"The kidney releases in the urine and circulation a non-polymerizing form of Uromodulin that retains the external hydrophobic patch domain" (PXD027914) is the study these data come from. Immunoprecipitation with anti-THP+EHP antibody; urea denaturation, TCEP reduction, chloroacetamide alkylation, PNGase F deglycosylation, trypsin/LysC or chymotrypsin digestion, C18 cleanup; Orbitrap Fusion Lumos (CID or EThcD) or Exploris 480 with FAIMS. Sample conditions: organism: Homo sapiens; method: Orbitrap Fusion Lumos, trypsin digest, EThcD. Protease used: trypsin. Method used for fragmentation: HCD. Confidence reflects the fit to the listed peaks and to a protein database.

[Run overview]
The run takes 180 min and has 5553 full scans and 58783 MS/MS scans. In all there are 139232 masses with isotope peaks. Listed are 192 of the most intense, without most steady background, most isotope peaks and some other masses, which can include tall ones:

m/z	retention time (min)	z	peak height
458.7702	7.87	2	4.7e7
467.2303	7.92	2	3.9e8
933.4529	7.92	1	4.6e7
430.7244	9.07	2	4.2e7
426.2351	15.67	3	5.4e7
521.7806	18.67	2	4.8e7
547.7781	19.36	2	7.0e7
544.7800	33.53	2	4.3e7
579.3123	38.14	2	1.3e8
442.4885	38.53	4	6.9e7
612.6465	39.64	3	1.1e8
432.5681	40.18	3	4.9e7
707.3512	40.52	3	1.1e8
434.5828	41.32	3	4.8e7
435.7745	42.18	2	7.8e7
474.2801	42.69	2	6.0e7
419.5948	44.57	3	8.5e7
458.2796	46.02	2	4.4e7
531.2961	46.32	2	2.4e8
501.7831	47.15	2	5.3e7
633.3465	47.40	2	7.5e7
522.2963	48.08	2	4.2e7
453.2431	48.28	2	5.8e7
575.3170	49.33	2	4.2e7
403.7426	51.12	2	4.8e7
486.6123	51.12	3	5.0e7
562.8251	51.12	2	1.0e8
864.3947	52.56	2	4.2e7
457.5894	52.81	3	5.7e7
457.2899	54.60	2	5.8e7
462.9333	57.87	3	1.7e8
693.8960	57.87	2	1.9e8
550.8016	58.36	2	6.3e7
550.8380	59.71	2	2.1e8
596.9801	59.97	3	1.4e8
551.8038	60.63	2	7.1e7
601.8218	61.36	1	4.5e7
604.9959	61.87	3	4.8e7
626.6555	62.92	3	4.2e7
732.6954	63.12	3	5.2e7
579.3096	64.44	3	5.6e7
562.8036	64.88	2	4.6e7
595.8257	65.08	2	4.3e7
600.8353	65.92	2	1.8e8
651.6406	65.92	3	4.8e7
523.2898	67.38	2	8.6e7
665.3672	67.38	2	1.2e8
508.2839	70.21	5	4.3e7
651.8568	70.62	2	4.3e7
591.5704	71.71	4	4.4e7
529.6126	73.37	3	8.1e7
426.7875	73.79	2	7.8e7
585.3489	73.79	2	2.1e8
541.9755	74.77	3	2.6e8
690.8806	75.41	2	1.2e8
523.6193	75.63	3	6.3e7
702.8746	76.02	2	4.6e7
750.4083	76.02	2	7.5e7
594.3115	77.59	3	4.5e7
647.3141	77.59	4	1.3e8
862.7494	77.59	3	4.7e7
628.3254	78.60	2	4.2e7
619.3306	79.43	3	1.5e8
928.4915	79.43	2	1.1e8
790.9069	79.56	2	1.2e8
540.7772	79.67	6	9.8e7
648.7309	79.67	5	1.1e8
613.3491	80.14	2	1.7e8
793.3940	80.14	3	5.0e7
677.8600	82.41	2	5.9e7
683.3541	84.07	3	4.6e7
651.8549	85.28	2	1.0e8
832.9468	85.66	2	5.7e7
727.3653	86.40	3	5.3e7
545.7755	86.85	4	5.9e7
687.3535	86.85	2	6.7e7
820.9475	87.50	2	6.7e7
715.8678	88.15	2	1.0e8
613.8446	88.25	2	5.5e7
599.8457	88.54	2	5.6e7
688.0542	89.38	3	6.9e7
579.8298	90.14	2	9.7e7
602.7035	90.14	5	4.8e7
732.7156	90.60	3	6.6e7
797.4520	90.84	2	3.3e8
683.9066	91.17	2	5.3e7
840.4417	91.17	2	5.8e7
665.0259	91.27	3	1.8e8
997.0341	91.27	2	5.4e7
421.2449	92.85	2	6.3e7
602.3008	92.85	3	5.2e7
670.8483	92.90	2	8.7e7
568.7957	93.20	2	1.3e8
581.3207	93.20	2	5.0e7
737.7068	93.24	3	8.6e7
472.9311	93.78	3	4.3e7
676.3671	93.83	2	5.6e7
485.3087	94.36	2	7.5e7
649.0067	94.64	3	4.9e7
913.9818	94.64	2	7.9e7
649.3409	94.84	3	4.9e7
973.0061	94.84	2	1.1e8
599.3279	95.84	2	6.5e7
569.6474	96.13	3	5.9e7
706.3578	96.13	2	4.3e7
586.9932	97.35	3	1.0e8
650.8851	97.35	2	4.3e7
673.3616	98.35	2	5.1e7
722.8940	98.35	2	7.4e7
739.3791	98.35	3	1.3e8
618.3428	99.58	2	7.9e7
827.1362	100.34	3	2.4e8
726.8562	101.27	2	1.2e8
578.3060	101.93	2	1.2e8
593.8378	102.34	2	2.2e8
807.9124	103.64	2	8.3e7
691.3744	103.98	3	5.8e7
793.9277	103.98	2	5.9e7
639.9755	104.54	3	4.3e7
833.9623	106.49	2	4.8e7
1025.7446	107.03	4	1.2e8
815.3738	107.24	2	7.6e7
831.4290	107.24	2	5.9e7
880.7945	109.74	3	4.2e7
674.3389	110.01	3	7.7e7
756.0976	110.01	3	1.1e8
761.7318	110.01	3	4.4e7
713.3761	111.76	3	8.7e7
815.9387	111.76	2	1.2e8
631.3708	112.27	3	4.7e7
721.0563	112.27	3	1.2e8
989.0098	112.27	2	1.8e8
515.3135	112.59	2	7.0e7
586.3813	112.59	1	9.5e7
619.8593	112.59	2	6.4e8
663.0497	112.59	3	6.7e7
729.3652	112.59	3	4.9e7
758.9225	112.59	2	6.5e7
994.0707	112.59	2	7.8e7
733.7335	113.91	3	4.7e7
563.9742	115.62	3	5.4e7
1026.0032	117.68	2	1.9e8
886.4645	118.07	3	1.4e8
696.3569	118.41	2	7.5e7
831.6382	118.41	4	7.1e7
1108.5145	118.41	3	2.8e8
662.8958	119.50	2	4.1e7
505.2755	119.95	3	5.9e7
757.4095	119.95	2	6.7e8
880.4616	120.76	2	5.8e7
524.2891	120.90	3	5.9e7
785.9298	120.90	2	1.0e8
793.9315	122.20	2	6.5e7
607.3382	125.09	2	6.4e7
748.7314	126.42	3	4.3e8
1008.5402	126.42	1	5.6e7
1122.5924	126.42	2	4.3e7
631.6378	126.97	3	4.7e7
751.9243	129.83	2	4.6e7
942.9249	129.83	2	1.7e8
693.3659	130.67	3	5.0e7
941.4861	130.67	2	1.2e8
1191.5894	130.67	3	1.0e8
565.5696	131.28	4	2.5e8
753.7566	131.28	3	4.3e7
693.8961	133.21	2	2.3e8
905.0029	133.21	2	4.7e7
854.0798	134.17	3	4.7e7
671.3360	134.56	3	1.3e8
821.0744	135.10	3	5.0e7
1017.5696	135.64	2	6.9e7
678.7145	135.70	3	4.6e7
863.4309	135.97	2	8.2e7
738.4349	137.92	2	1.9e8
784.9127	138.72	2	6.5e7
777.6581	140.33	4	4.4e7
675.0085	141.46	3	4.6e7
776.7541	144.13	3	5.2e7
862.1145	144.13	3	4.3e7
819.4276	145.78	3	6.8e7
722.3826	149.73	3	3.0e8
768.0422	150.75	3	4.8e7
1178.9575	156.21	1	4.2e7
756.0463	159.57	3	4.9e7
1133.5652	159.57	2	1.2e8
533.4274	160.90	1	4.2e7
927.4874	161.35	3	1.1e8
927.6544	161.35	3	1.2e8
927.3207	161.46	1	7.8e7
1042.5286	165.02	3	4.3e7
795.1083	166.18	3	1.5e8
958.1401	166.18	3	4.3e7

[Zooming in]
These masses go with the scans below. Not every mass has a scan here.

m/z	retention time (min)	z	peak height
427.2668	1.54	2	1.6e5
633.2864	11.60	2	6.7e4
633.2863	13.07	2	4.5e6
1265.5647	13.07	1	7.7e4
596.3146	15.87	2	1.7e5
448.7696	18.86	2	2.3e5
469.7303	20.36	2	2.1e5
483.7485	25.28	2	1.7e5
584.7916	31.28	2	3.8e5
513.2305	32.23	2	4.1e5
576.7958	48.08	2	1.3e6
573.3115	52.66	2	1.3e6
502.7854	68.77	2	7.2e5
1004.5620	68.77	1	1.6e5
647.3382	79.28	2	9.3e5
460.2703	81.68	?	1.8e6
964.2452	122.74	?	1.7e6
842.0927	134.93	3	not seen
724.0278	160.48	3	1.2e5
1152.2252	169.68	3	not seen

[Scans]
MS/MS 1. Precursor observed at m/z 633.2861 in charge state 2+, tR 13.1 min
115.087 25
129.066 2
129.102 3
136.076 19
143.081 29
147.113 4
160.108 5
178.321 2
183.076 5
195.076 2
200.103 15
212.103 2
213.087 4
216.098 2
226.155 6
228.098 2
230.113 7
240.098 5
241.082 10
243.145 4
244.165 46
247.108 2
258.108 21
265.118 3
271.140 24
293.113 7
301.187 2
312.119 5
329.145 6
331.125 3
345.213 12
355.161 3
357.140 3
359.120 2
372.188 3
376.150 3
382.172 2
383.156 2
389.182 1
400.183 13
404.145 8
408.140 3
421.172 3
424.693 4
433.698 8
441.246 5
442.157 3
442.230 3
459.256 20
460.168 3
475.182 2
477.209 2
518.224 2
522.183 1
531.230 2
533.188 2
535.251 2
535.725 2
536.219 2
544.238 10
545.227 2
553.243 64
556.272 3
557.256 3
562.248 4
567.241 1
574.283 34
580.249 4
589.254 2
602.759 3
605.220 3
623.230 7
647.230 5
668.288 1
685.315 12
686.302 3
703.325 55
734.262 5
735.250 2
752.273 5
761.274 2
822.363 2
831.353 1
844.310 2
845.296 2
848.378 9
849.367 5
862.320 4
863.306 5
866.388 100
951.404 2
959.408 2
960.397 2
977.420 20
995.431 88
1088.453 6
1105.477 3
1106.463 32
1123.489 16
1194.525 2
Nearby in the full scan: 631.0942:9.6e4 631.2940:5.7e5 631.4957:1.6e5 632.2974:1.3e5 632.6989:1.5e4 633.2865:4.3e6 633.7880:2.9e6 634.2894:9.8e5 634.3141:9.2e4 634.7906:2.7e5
Best hit: AAQEYEDNTPK (confident, 99%)
Fragment assignments:
- 115.087: a2
- 129.102: y1-H2O
- 136.076: Imm-Y
- 143.081: b2
- 147.113: y1
- 200.103: internal-AQ
- 216.098: internal-NT
- 226.155: y2-H2O
- 230.113: internal-QE-CO
- 240.098: internal-QE-H2O
- 243.145: a3
- 244.165: y2
- 258.108: internal-QE
- 265.118: internal-EY-CO
- 271.140: b3
- 293.113: internal-EY
- 329.145: internal-AQE
- 331.125: internal-DNT
- 345.213: y3
- 359.120: internal-EDN
- 372.188: a4
- 382.172: b4-H2O
- 383.156: b4-NH3
- 400.183: b4
- 408.140: internal-YED
- 421.172: internal-QEY
- 424.693: y7-H2O^2
- 433.698: y7^2
- 441.246: y4-H2O
- 442.230: y4-NH3
- 459.256: y4
- 460.168: internal-EDNT
- 522.183: internal-YEDN
- 553.243: y9-H2O^2
- 556.272: y5-H2O
- 557.256: y5-NH3
- 562.248: y9^2
- 574.283: y5
- 589.254: y10-NH3^2
- 685.315: y6-H2O
- 686.302: y6-NH3
- 703.325: y6
- 848.378: y7-H2O
- 849.367: y7-NH3
- 866.388: y7
- 977.420: y8-H2O
- 995.431: y8
- 1105.477: y9-H2O
- 1106.463: y9-NH3
- 1123.489: y9
- 1194.525: y10

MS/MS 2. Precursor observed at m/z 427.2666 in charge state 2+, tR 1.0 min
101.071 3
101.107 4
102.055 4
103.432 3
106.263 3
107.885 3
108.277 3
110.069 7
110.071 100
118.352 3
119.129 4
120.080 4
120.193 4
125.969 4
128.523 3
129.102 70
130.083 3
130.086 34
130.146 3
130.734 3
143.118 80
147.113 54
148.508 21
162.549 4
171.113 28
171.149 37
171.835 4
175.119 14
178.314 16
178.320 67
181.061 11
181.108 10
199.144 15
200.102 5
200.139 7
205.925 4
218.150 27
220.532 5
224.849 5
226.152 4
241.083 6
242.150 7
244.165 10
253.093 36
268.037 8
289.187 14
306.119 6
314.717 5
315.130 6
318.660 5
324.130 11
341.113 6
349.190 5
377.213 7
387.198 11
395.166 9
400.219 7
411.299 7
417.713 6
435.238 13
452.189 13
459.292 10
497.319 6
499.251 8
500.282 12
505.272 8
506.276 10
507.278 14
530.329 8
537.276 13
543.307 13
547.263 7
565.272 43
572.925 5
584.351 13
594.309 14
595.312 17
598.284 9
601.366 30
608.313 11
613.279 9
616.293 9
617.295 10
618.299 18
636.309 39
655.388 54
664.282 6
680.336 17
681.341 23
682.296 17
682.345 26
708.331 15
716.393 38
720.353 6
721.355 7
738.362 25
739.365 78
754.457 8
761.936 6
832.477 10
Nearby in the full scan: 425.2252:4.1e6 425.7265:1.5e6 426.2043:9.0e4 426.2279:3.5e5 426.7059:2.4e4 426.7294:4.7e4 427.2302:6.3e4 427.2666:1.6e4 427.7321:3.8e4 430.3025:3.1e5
Best hit: VVASPRPK (fairly confident, 90%)
Fragment assignments:
- 101.107: Imm-K
- 129.102: y1-H2O
- 130.086: y1-NH3
- 147.113: y1
- 171.149: a2
- 199.144: b2
- 244.165: y2
- 497.319: y4
- 584.351: y5
- 655.388: y6
- 754.457: y7

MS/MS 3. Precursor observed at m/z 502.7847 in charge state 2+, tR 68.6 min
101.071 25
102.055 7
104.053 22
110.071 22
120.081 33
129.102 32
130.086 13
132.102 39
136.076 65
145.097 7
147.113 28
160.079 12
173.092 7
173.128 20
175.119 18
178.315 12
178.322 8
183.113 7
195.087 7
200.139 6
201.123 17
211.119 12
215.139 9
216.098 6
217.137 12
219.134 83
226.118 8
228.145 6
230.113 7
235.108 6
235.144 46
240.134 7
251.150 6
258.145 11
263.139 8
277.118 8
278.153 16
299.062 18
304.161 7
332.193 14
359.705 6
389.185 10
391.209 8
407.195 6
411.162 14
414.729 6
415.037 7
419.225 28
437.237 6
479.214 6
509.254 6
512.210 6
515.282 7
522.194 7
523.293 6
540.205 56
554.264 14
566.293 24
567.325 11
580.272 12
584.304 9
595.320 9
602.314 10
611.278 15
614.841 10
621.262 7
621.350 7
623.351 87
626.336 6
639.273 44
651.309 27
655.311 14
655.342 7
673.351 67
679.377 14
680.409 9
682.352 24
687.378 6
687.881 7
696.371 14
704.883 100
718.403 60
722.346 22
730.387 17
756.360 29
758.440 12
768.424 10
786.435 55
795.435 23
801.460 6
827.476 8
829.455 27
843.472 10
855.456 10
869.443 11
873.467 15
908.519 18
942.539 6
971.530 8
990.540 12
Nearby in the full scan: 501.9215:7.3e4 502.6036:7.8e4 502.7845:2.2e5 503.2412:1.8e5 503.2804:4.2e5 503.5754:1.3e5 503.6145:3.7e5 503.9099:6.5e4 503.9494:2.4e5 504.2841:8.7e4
Best hit: KGDTLSAISL (confident, 99%)
Fragment assignments:
- 132.102: y1
- 201.123: y2-H2O
- 219.134: y2
- 258.145: b5^2
- 437.237: b9^2
- 515.282: b5
- 584.304: b6-H2O
- 602.314: b6
- 655.342: b7-H2O
- 673.351: b7
- 758.440: a8
- 768.424: b8-H2O
- 786.435: b8
- 855.456: b9-H2O
- 873.467: b9

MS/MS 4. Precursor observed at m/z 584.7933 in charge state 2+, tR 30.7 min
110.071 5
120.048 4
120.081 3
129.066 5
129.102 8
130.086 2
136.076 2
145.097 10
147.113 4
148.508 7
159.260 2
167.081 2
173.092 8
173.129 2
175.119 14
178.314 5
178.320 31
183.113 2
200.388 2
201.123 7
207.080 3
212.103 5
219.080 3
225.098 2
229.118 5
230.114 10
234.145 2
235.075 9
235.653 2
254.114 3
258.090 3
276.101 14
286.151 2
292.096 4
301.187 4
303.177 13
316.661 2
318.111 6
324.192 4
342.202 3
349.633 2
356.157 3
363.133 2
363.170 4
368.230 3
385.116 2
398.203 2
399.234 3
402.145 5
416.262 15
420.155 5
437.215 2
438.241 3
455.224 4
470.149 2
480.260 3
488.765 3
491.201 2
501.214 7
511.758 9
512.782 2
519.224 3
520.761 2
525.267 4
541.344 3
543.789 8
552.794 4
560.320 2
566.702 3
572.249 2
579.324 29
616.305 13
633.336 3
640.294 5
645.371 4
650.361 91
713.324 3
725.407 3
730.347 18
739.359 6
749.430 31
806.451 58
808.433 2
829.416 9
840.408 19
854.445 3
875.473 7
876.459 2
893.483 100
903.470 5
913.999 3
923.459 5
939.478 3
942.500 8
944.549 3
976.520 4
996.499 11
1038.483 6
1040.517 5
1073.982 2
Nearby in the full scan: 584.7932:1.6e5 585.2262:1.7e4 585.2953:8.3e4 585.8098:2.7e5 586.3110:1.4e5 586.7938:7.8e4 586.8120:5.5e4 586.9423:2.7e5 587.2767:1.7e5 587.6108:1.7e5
Best hit: GAM[Oxidation]SGVAYIQR (confident, 99%)
Fragment assignments:
- 129.066: b2
- 136.076: Imm-Y
- 175.119: y1
- 207.080: internal-M[Oxidation]S-CO
- 212.103: b3-CH4SO
- 219.080: internal-AM[Oxidation]
- 235.075: internal-M[Oxidation]S
- 258.090: b3-H2O
- 276.101: b3
- 286.151: y2-NH3
- 292.096: internal-M[Oxidation]SG
- 303.177: y2
- 356.157: b5-CH4SO
- 363.133: b4
- 399.234: y3-NH3
- 402.145: b5-H2O
- 416.262: y3
- 420.155: b5
- 438.241: y8-H2O^2
- 455.224: b6-CH4SO
- 488.765: y9-CH4SO^2
- 501.214: b6-H2O
- 511.758: y9-H2O^2
- 519.224: b6
- 520.761: y9^2
- 552.794: precursor-CH4SO^2
- 572.249: b7-H2O
- 579.324: y4
- 633.336: y5-NH3
- 650.361: y5
- 749.430: y6
- 806.451: y7
- 875.473: y8-H2O
- 876.459: y8-NH3
- 893.483: y8
- 976.520: y9-CH4SO
- 1040.517: y9
Another precursor seems to contribute: MDDYQQTIR, 2+, precursor 585.27. Ions: y5 645.371, y6 808.433, y7 923.459, y8 1038.483

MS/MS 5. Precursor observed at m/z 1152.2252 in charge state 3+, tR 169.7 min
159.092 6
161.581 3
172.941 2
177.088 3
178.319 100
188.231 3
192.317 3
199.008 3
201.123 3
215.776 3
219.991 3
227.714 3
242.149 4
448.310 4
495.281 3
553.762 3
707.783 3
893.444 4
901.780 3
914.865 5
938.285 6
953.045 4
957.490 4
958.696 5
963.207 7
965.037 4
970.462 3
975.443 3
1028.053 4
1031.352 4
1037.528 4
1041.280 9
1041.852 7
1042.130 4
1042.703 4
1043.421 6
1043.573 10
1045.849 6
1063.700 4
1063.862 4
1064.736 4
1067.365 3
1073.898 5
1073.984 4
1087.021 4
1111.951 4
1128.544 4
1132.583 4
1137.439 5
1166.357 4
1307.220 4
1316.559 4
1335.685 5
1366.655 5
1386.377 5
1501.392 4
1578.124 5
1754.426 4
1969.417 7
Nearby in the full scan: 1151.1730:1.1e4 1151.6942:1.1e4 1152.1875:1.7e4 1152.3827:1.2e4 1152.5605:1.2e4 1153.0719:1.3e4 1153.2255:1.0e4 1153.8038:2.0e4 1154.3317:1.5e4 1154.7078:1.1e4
Best hit: none found

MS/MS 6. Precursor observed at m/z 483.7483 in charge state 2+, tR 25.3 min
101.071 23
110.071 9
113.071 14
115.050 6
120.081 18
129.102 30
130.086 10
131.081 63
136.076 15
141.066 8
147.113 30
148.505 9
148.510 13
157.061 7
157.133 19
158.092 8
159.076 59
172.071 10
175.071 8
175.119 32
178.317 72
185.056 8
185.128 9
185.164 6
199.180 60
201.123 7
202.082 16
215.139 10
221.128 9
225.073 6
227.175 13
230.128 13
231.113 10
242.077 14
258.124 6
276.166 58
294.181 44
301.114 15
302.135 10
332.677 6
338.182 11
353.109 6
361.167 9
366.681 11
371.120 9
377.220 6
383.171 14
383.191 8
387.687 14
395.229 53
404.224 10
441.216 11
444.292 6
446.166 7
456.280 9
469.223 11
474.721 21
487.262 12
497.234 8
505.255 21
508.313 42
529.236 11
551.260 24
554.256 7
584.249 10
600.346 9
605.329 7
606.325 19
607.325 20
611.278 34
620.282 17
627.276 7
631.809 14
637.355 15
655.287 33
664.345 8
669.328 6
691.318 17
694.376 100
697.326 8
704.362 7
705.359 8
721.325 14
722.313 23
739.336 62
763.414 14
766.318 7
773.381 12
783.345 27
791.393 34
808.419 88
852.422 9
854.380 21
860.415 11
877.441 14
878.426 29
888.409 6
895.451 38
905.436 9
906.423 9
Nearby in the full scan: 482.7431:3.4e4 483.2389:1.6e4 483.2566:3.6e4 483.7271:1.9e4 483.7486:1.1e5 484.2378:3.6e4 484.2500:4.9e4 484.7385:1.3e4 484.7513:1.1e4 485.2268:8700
Best hit: ASNGELTFK (confident, 98%)
Fragment assignments:
- 120.081: Imm-F
- 129.102: y1-H2O
- 130.086: y1-NH3
- 131.081: a2
- 141.066: b2-H2O
- 147.113: y1
- 159.076: b2
- 294.181: y2
- 301.114: internal-NGE
- 377.220: y3-H2O
- 395.229: y3
- 508.313: y4
- 554.256: b6-H2O
- 637.355: y5
- 694.376: y6
- 791.393: y7-NH3
- 808.419: y7
- 877.441: y8-H2O
- 878.426: y8-NH3
- 895.451: y8
Another precursor seems to contribute: LAQADMYR, 2+, precursor 484.24. Ions: y1 175.119, b2 185.128, y2 338.182, y3 469.223, y4 584.249, y5 655.287, y6 783.345, y7 854.380

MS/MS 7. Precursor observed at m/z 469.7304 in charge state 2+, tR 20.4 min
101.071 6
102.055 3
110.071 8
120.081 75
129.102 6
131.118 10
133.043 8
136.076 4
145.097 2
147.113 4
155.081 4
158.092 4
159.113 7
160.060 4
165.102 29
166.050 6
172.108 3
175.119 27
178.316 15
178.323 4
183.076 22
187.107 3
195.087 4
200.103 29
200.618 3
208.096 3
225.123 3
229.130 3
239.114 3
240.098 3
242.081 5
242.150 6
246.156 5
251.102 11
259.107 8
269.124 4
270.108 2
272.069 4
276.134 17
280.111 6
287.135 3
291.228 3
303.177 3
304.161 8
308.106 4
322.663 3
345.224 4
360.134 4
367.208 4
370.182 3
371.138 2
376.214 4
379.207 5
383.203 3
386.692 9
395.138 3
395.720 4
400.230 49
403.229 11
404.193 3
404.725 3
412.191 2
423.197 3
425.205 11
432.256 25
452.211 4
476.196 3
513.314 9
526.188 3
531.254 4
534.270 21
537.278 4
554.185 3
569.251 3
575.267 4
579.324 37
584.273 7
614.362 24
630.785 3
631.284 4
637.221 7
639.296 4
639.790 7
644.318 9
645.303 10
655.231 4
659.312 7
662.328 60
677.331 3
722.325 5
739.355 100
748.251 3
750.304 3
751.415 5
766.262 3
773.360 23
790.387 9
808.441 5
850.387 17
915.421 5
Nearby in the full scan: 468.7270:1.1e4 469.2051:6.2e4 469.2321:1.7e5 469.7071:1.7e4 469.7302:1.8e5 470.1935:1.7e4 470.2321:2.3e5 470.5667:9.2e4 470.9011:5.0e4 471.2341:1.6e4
Best hit: AQC[Carbamidomethyl]FSVAR (confident, 99%)
Fragment assignments:
- 101.071: Imm-Q
- 120.081: Imm-F
- 133.043: Imm-C(cam)
- 158.092: y1-NH3
- 172.108: a2
- 175.119: y1
- 183.076: b2-NH3
- 200.103: b2
- 229.130: y2-NH3
- 246.156: y2
- 345.224: y3
- 360.134: b3
- 370.182: y6^2
- 395.138: internal-C[Carbamidomethyl]FS
- 425.205: y7-H2O^2
- 432.256: y4
- 579.324: y5
- 722.325: y6-NH3
- 739.355: y6
- 850.387: y7-NH3
Another precursor seems to contribute: FQQMVER, 2+, precursor 469.23. Ions: b2 276.134, y2 304.161, y3 403.229, b3 404.193, y4 534.270, y5 662.328, y6 790.387

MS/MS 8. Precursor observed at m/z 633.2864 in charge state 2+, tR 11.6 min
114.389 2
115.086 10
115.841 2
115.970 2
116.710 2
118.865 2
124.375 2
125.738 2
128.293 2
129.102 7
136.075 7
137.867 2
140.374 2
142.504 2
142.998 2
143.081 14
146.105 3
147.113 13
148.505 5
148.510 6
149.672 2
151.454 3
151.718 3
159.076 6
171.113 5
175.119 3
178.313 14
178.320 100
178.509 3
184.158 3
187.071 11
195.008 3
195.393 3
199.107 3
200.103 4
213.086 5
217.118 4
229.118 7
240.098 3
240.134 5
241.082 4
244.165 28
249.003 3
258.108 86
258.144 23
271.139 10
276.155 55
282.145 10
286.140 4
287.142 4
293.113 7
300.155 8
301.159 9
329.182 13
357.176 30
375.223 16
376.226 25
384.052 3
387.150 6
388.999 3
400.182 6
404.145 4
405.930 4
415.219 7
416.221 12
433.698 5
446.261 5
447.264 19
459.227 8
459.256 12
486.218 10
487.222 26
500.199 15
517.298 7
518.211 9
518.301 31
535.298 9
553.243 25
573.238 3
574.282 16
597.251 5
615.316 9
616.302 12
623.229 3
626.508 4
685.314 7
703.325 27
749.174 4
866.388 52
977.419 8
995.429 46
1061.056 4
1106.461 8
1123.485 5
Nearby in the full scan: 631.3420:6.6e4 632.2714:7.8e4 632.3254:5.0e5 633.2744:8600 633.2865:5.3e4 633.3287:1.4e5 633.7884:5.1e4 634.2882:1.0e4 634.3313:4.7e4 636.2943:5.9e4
The same precursor as scan 1. Shared peaks include scan 1's y2, y4, y5, y6, y7, y7^2, y8 and y9.
Best hit: AAQEYEDNTPK (confident, 99%)
Fragment assignments:
- 115.086: a2
- 129.102: y1-H2O
- 136.075: Imm-Y
- 143.081: b2
- 147.113: y1
- 244.165: y2
- 271.139: b3
- 400.182: b4
- 433.698: y7^2
- 459.256: y4
- 553.243: y9-H2O^2
- 574.282: y5
- 685.314: y6-H2O
- 703.325: y6
- 866.388: y7
- 977.419: y8-H2O
- 995.429: y8
- 1106.461: y9-NH3
- 1123.485: y9

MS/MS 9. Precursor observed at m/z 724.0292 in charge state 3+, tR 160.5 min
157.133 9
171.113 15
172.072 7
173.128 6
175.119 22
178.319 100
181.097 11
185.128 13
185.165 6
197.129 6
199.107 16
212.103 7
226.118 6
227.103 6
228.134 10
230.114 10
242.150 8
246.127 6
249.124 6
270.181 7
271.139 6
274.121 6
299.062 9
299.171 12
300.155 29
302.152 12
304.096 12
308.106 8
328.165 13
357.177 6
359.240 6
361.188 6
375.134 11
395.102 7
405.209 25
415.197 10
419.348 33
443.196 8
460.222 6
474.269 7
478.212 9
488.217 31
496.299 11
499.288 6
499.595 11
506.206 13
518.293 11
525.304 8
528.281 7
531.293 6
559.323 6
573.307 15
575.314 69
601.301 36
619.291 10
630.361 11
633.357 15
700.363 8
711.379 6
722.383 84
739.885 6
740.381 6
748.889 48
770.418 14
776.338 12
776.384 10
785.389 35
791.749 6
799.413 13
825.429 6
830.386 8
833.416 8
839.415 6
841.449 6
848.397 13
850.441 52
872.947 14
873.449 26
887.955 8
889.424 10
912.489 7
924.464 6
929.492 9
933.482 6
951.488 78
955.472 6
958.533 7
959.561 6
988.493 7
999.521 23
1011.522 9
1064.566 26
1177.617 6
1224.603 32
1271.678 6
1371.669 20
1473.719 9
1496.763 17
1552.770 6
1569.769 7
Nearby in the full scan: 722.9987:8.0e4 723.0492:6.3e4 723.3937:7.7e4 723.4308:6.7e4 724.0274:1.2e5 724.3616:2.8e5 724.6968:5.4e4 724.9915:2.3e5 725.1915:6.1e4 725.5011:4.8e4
Best hit: LADMGIPTFC[Carbamidomethyl]LTQFGLTER (confident, 99%)
Fragment assignments:
- 157.133: a2
- 171.113: internal-GI
- 175.119: y1
- 181.097: internal-PT-H2O
- 185.128: b2
- 199.107: internal-PT
- 212.103: internal-TQ-H2O
- 230.114: internal-TQ
- 246.127: internal-C[Carbamidomethyl]L-CO
- 249.124: internal-TF
- 274.121: internal-C[Carbamidomethyl]L
- 300.155: b3
- 302.152: internal-MGI
- 304.096: internal-DMG
- 308.106: internal-FC[Carbamidomethyl]
- 375.134: internal-ADMG
- 405.209: y3
- 460.222: a5
- 488.217: b5
- 506.206: internal-PTFC[Carbamidomethyl]
- 518.293: y4
- 573.307: a6
- 575.314: y5
- 601.301: b6
- 619.291: internal-PTFC[Carbamidomethyl]L
- 722.383: y6
- 776.384: y13-H2O^2
- 785.389: y13^2
- 833.416: y7-NH3
- 850.441: y7
- 933.482: y8-H2O
- 951.488: y8
- 1064.566: y9
- 1224.603: y10
- 1371.669: y11
- 1569.769: y13

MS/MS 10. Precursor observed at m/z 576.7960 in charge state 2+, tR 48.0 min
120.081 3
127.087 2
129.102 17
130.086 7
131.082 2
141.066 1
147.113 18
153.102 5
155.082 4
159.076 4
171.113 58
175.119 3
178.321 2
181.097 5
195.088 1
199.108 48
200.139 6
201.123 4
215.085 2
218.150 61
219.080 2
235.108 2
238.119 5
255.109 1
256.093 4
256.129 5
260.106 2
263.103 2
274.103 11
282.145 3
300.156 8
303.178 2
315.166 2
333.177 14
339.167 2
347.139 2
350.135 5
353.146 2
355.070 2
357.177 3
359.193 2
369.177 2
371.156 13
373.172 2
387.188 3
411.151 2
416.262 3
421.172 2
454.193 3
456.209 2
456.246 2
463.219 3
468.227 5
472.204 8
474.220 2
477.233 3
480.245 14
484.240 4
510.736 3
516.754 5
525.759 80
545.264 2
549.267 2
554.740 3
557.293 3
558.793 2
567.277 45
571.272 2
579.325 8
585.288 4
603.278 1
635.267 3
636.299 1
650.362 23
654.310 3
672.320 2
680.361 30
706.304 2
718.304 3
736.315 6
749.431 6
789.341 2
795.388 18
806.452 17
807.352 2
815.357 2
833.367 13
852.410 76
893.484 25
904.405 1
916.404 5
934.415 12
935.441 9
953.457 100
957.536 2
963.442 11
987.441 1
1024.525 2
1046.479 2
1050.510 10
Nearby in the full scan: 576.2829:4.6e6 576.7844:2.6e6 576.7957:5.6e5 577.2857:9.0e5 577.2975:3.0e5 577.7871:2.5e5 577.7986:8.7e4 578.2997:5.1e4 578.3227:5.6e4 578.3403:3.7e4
Relative to scan 4, the neutral mass is about 15.99 Da lighter. Recurring here: that scan's y1, y2, y3, y4, y5, y6, y7 and y8. Moved by the same mass: scan 4's b3 to 260.106, b4 to 347.139, y9 to 1024.525.
Best hit: GAMSGVAYIQR (fairly confident, 90%)
Fragment assignments:
- 175.119: y1
- 260.106: b3
- 303.178: y2
- 347.139: b4
- 416.262: y3
- 579.325: y4
- 650.362: y5
- 749.431: y6
- 806.452: y7
- 893.484: y8
- 1024.525: y9
Another precursor seems to contribute: TPTGDLSFDAK, 2+, precursor 576.28. Ions: y1 147.113, b2 199.108, y2 218.150, b3 300.156, y3 333.177, b4 357.177, b5 472.204, y4 480.245, y5 567.277, b6 585.288, b7 672.320, y6 680.361, y7 795.388, y8 852.410, b9 934.415, y9 953.457, y10 1050.510

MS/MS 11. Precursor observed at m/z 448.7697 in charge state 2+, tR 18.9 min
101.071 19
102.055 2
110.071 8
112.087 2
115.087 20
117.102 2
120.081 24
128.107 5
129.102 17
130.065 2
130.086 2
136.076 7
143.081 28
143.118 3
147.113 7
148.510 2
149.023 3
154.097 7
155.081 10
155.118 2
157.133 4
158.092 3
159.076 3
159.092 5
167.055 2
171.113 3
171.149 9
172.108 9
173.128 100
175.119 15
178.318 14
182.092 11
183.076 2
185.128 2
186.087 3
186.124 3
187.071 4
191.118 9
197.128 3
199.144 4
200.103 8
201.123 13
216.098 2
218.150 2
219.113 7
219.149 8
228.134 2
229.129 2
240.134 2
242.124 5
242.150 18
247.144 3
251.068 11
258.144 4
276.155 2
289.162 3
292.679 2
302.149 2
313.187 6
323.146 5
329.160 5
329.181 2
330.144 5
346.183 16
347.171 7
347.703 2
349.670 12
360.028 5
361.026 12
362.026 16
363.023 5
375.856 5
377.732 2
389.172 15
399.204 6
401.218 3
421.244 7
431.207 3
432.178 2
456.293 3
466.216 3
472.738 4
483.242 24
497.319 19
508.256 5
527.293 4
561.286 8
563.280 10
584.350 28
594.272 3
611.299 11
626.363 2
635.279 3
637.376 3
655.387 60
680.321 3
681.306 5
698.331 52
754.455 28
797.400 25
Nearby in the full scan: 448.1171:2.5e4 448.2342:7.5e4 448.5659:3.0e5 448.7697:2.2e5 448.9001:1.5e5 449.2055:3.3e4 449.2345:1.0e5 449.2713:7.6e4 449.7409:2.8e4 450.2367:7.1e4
Relative to scan 2, this peptide measures about 43.01 Da heavier. The peaks in common include scan 2's y1, y4, y5, y6 and y7. Shifted by that mass: scan 2's b2 to 242.150.
Best hit: [Carbamyl]-VVASPRPK (leaning, 80%)
Fragment assignments:
- 112.087: Imm-R-NH3
- 115.087: a1
- 129.102: y1-H2O
- 130.086: y1-NH3
- 143.081: b1
- 147.113: y1
- 240.134: internal-VAS-H2O
- 242.150: b2
- 258.144: internal-VAS
- 292.679: y5^2
- 313.187: b3
- 377.732: y7^2
- 497.319: y4
- 584.350: y5
- 637.376: y6-H2O
- 655.387: y6
- 754.455: y7

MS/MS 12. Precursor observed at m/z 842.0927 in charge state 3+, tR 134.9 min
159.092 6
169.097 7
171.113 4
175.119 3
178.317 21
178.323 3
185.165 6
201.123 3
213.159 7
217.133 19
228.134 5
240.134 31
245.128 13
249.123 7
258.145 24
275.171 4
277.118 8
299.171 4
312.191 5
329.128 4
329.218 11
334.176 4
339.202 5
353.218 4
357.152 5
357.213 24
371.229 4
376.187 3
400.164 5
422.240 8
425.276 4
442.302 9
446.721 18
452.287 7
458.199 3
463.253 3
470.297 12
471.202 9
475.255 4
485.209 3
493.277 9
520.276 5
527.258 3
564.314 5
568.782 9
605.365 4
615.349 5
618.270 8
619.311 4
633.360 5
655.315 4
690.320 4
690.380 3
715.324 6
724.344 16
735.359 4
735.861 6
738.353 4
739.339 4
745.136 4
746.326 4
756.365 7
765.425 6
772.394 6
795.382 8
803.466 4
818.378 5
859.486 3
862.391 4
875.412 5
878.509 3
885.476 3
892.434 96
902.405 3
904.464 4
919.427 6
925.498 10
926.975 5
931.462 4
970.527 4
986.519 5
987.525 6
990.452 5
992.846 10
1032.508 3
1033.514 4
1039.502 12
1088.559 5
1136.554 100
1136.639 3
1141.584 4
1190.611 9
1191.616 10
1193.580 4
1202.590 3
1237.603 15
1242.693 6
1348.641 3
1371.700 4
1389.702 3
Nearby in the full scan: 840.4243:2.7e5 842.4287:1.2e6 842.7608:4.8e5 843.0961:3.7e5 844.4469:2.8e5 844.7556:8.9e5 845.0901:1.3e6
Best hit: GSLVLYGLQGGNQTPFPAC[Carbamidomethyl]AAFQK (confident, 99%)
Fragment assignments:
- 169.097: internal-PA
- 171.113: internal-GL
- 185.165: internal-LV-CO
- 201.123: internal-SL
- 213.159: internal-LV
- 217.133: internal-PF-CO
- 240.134: b3-H2O
- 245.128: internal-PF
- 258.145: b3
- 275.171: y2
- 299.171: internal-GLQ
- 329.128: internal-PAC[Carbamidomethyl]
- 329.218: a4
- 334.176: internal-LYG
- 339.202: b4-H2O
- 357.152: internal-QGGN
- 357.213: b4
- 400.164: internal-PAC[Carbamidomethyl]A
- 422.240: y3
- 442.302: a5
- 446.721: y8^2
- 452.287: b5-H2O
- 470.297: b5
- 471.202: internal-PAC[Carbamidomethyl]AA
- 493.277: y4
- 564.314: y5
- 568.782: y10^2
- 605.365: a6
- 615.349: b6-H2O
- 618.270: internal-PAC[Carbamidomethyl]AAF
- 619.311: y11^2
- 633.360: b6
- 690.380: b7
- 724.344: y6
- 795.382: y7
- 803.466: b8
- 875.412: y8-NH3
- 892.434: y8
- 970.527: b10-H2O
- 1039.502: y9
- 1136.554: y10
- 1190.611: y22^2
- 1237.603: y11
- 1348.641: y12-NH3
- 1371.700: b14-NH3

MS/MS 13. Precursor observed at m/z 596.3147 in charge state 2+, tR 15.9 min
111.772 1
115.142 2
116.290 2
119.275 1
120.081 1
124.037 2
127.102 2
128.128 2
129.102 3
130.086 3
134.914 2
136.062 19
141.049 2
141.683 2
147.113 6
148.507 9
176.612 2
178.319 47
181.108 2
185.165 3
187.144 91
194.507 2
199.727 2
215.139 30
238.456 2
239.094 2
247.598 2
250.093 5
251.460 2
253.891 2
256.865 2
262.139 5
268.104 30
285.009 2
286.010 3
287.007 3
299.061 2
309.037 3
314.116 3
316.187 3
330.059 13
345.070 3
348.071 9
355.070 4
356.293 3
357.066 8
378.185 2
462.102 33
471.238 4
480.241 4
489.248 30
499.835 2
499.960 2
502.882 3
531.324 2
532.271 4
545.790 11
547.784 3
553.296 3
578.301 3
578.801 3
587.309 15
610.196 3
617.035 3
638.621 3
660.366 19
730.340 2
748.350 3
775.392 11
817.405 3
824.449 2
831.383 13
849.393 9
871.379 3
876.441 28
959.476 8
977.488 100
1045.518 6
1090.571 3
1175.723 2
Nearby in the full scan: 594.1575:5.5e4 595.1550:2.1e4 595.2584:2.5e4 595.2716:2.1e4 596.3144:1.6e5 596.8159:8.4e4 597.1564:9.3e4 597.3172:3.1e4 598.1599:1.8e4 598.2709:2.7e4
Best hit: TLTTDERLDK (confident, 99%)
Fragment assignments:
- 129.102: y1-H2O
- 130.086: y1-NH3
- 147.113: y1
- 187.144: a2
- 215.139: b2
- 262.139: y2
- 316.187: b3
- 480.241: y8-H2O^2
- 489.248: y8^2
- 531.324: y4
- 545.790: y9^2
- 587.309: precursor-H2O^2
- 660.366: y5
- 775.392: y6
- 817.405: b7
- 876.441: y7
- 959.476: y8-H2O
- 977.488: y8
- 1045.518: b9
- 1090.571: y9

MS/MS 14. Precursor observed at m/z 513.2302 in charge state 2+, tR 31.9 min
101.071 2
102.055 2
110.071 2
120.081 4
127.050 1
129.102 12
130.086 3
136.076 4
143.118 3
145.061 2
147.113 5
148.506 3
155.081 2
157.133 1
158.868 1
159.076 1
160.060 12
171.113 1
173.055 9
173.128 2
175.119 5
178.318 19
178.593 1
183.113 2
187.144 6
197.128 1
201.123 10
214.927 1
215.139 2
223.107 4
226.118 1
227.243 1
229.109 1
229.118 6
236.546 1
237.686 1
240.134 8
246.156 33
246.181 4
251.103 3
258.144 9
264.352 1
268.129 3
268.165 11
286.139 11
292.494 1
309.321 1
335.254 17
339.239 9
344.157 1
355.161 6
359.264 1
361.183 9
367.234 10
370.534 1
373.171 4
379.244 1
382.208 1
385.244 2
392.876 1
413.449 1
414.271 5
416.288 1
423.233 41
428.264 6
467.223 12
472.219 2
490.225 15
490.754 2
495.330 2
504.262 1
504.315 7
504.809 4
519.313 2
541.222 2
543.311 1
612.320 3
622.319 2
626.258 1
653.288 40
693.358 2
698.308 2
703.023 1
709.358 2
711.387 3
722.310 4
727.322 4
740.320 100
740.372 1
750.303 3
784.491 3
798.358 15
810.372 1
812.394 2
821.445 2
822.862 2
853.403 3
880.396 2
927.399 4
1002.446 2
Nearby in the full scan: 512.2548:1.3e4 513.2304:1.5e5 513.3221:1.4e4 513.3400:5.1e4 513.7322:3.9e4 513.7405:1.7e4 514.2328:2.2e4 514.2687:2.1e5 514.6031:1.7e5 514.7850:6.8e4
Best hit: DGLSYEDAR (confident, 99%)
Fragment assignments:
- 102.055: Imm-E
- 136.076: Imm-Y
- 143.118: internal-GL-CO
- 145.061: a2
- 171.113: internal-GL
- 173.055: b2
- 173.128: internal-LS-CO
- 175.119: y1
- 183.113: internal-LS-H2O
- 201.123: internal-LS
- 223.107: internal-SY-CO
- 246.156: y2
- 251.103: internal-SY
- 258.144: a3
- 268.129: b3-H2O
- 286.139: b3
- 344.157: y3-NH3
- 355.161: b4-H2O
- 361.183: y3
- 373.171: b4
- 472.219: y4-H2O
- 490.225: y4
- 653.288: y5
- 722.310: y6-H2O
- 740.320: y6
- 853.403: y7

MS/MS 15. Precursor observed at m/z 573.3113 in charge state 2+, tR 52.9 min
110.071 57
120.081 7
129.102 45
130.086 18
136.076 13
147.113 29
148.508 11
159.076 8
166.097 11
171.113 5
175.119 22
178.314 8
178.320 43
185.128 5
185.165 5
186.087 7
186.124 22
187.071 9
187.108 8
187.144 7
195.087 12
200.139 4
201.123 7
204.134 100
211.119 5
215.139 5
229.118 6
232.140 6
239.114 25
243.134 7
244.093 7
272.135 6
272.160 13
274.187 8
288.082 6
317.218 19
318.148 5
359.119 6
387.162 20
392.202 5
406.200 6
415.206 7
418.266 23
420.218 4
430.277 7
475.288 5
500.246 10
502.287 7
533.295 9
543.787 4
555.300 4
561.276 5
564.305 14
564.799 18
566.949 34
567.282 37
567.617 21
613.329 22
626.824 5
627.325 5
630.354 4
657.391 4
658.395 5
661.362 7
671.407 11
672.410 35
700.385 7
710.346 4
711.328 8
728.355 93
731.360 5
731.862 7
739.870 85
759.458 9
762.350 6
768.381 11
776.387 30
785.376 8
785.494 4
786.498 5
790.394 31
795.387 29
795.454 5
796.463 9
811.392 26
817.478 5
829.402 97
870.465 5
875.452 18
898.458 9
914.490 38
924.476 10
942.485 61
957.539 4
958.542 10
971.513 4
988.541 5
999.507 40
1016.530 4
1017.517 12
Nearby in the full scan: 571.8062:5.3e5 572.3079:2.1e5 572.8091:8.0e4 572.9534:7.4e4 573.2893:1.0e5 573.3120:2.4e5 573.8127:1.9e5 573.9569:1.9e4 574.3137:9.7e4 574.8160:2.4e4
Best hit: RDDLLDTIGK (confident, 99%)
Fragment assignments:
- 129.102: y1-H2O
- 130.086: y1-NH3
- 147.113: y1
- 171.113: internal-IG
- 186.124: y2-H2O
- 187.108: y2-NH3
- 187.144: internal-TI-CO
- 201.123: internal-DL-CO
- 204.134: y2
- 215.139: internal-TI
- 229.118: internal-DL
- 272.135: b2
- 272.160: internal-TIG
- 317.218: y3
- 387.162: b3
- 406.200: b7-H2O^2
- 415.206: b7^2
- 418.266: y4
- 500.246: b4
- 533.295: y5
- 564.305: precursor-H2O^2
- 564.799: precursor-NH3^2
- 613.329: b5
- 710.346: b6-H2O
- 711.328: b6-NH3
- 728.355: b6
- 759.458: y7
- 811.392: b7-H2O
- 829.402: b7
- 914.490: a8
- 924.476: b8-H2O
- 942.485: b8
- 971.513: a9
- 999.507: b9

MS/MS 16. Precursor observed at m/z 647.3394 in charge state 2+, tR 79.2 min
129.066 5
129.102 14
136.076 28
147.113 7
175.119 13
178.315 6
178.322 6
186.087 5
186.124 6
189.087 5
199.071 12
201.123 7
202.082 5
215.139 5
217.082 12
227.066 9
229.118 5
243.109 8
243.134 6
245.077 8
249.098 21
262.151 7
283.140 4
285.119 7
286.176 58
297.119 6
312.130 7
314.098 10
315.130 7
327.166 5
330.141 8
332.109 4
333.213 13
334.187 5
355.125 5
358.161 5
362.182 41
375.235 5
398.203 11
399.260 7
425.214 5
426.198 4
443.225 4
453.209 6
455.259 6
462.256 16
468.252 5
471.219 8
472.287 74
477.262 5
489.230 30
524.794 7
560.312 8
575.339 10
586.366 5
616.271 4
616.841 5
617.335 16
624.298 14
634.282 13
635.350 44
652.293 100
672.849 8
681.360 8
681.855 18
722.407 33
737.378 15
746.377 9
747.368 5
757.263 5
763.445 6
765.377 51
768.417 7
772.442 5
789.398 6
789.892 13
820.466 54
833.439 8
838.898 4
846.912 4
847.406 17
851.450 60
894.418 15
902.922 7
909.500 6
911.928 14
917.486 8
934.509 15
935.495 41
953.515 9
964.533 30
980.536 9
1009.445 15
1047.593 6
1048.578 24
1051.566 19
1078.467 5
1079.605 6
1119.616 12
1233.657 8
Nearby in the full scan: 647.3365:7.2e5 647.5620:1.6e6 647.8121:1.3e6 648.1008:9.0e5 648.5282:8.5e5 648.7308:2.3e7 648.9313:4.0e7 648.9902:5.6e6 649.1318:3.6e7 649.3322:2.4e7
Best hit: AGNSLEFIESVK (confident, 99%)
Fragment assignments:
- 129.066: b2
- 129.102: y1-H2O
- 147.113: y1
- 243.109: b3
- 312.130: b4-H2O
- 330.141: b4
- 333.213: y3
- 425.214: b5-H2O
- 426.198: b5-NH3
- 443.225: b5
- 462.256: y4
- 575.339: y5
- 722.407: y6
- 833.439: y7-H2O
- 851.450: y7
- 964.533: y8
- 1051.566: y9
Another precursor seems to contribute: TTLQSPAGPSIDELVVAHQNNLKR, 4+, precursor 647.85. Ions: y1 175.119, y6 772.442, y7 909.500, y8 980.536, y9 1079.605

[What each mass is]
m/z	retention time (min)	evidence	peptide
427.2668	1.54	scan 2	VVASPRPK
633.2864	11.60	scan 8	AAQEYEDNTPK
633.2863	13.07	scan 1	AAQEYEDNTPK
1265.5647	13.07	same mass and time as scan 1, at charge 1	AAQEYEDNTPK
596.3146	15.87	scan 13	TLTTDERLDK
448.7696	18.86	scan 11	[Carbamyl]-VVASPRPK (uncertain)
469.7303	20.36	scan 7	AQC[Carbamidomethyl]FSVAR
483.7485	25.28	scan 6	ASNGELTFK
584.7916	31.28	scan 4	GAM[Oxidation]SGVAYIQR
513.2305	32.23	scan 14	DGLSYEDAR
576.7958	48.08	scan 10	GAMSGVAYIQR
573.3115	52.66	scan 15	RDDLLDTIGK
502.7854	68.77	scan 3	KGDTLSAISL
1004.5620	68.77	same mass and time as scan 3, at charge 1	KGDTLSAISL
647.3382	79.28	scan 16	AGNSLEFIESVK
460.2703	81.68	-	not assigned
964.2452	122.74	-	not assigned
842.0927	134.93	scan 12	GSLVLYGLQGGNQTPFPAC[Carbamidomethyl]AAFQK
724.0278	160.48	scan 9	LADMGIPTFC[Carbamidomethyl]LTQFGLTER
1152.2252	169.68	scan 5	not assigned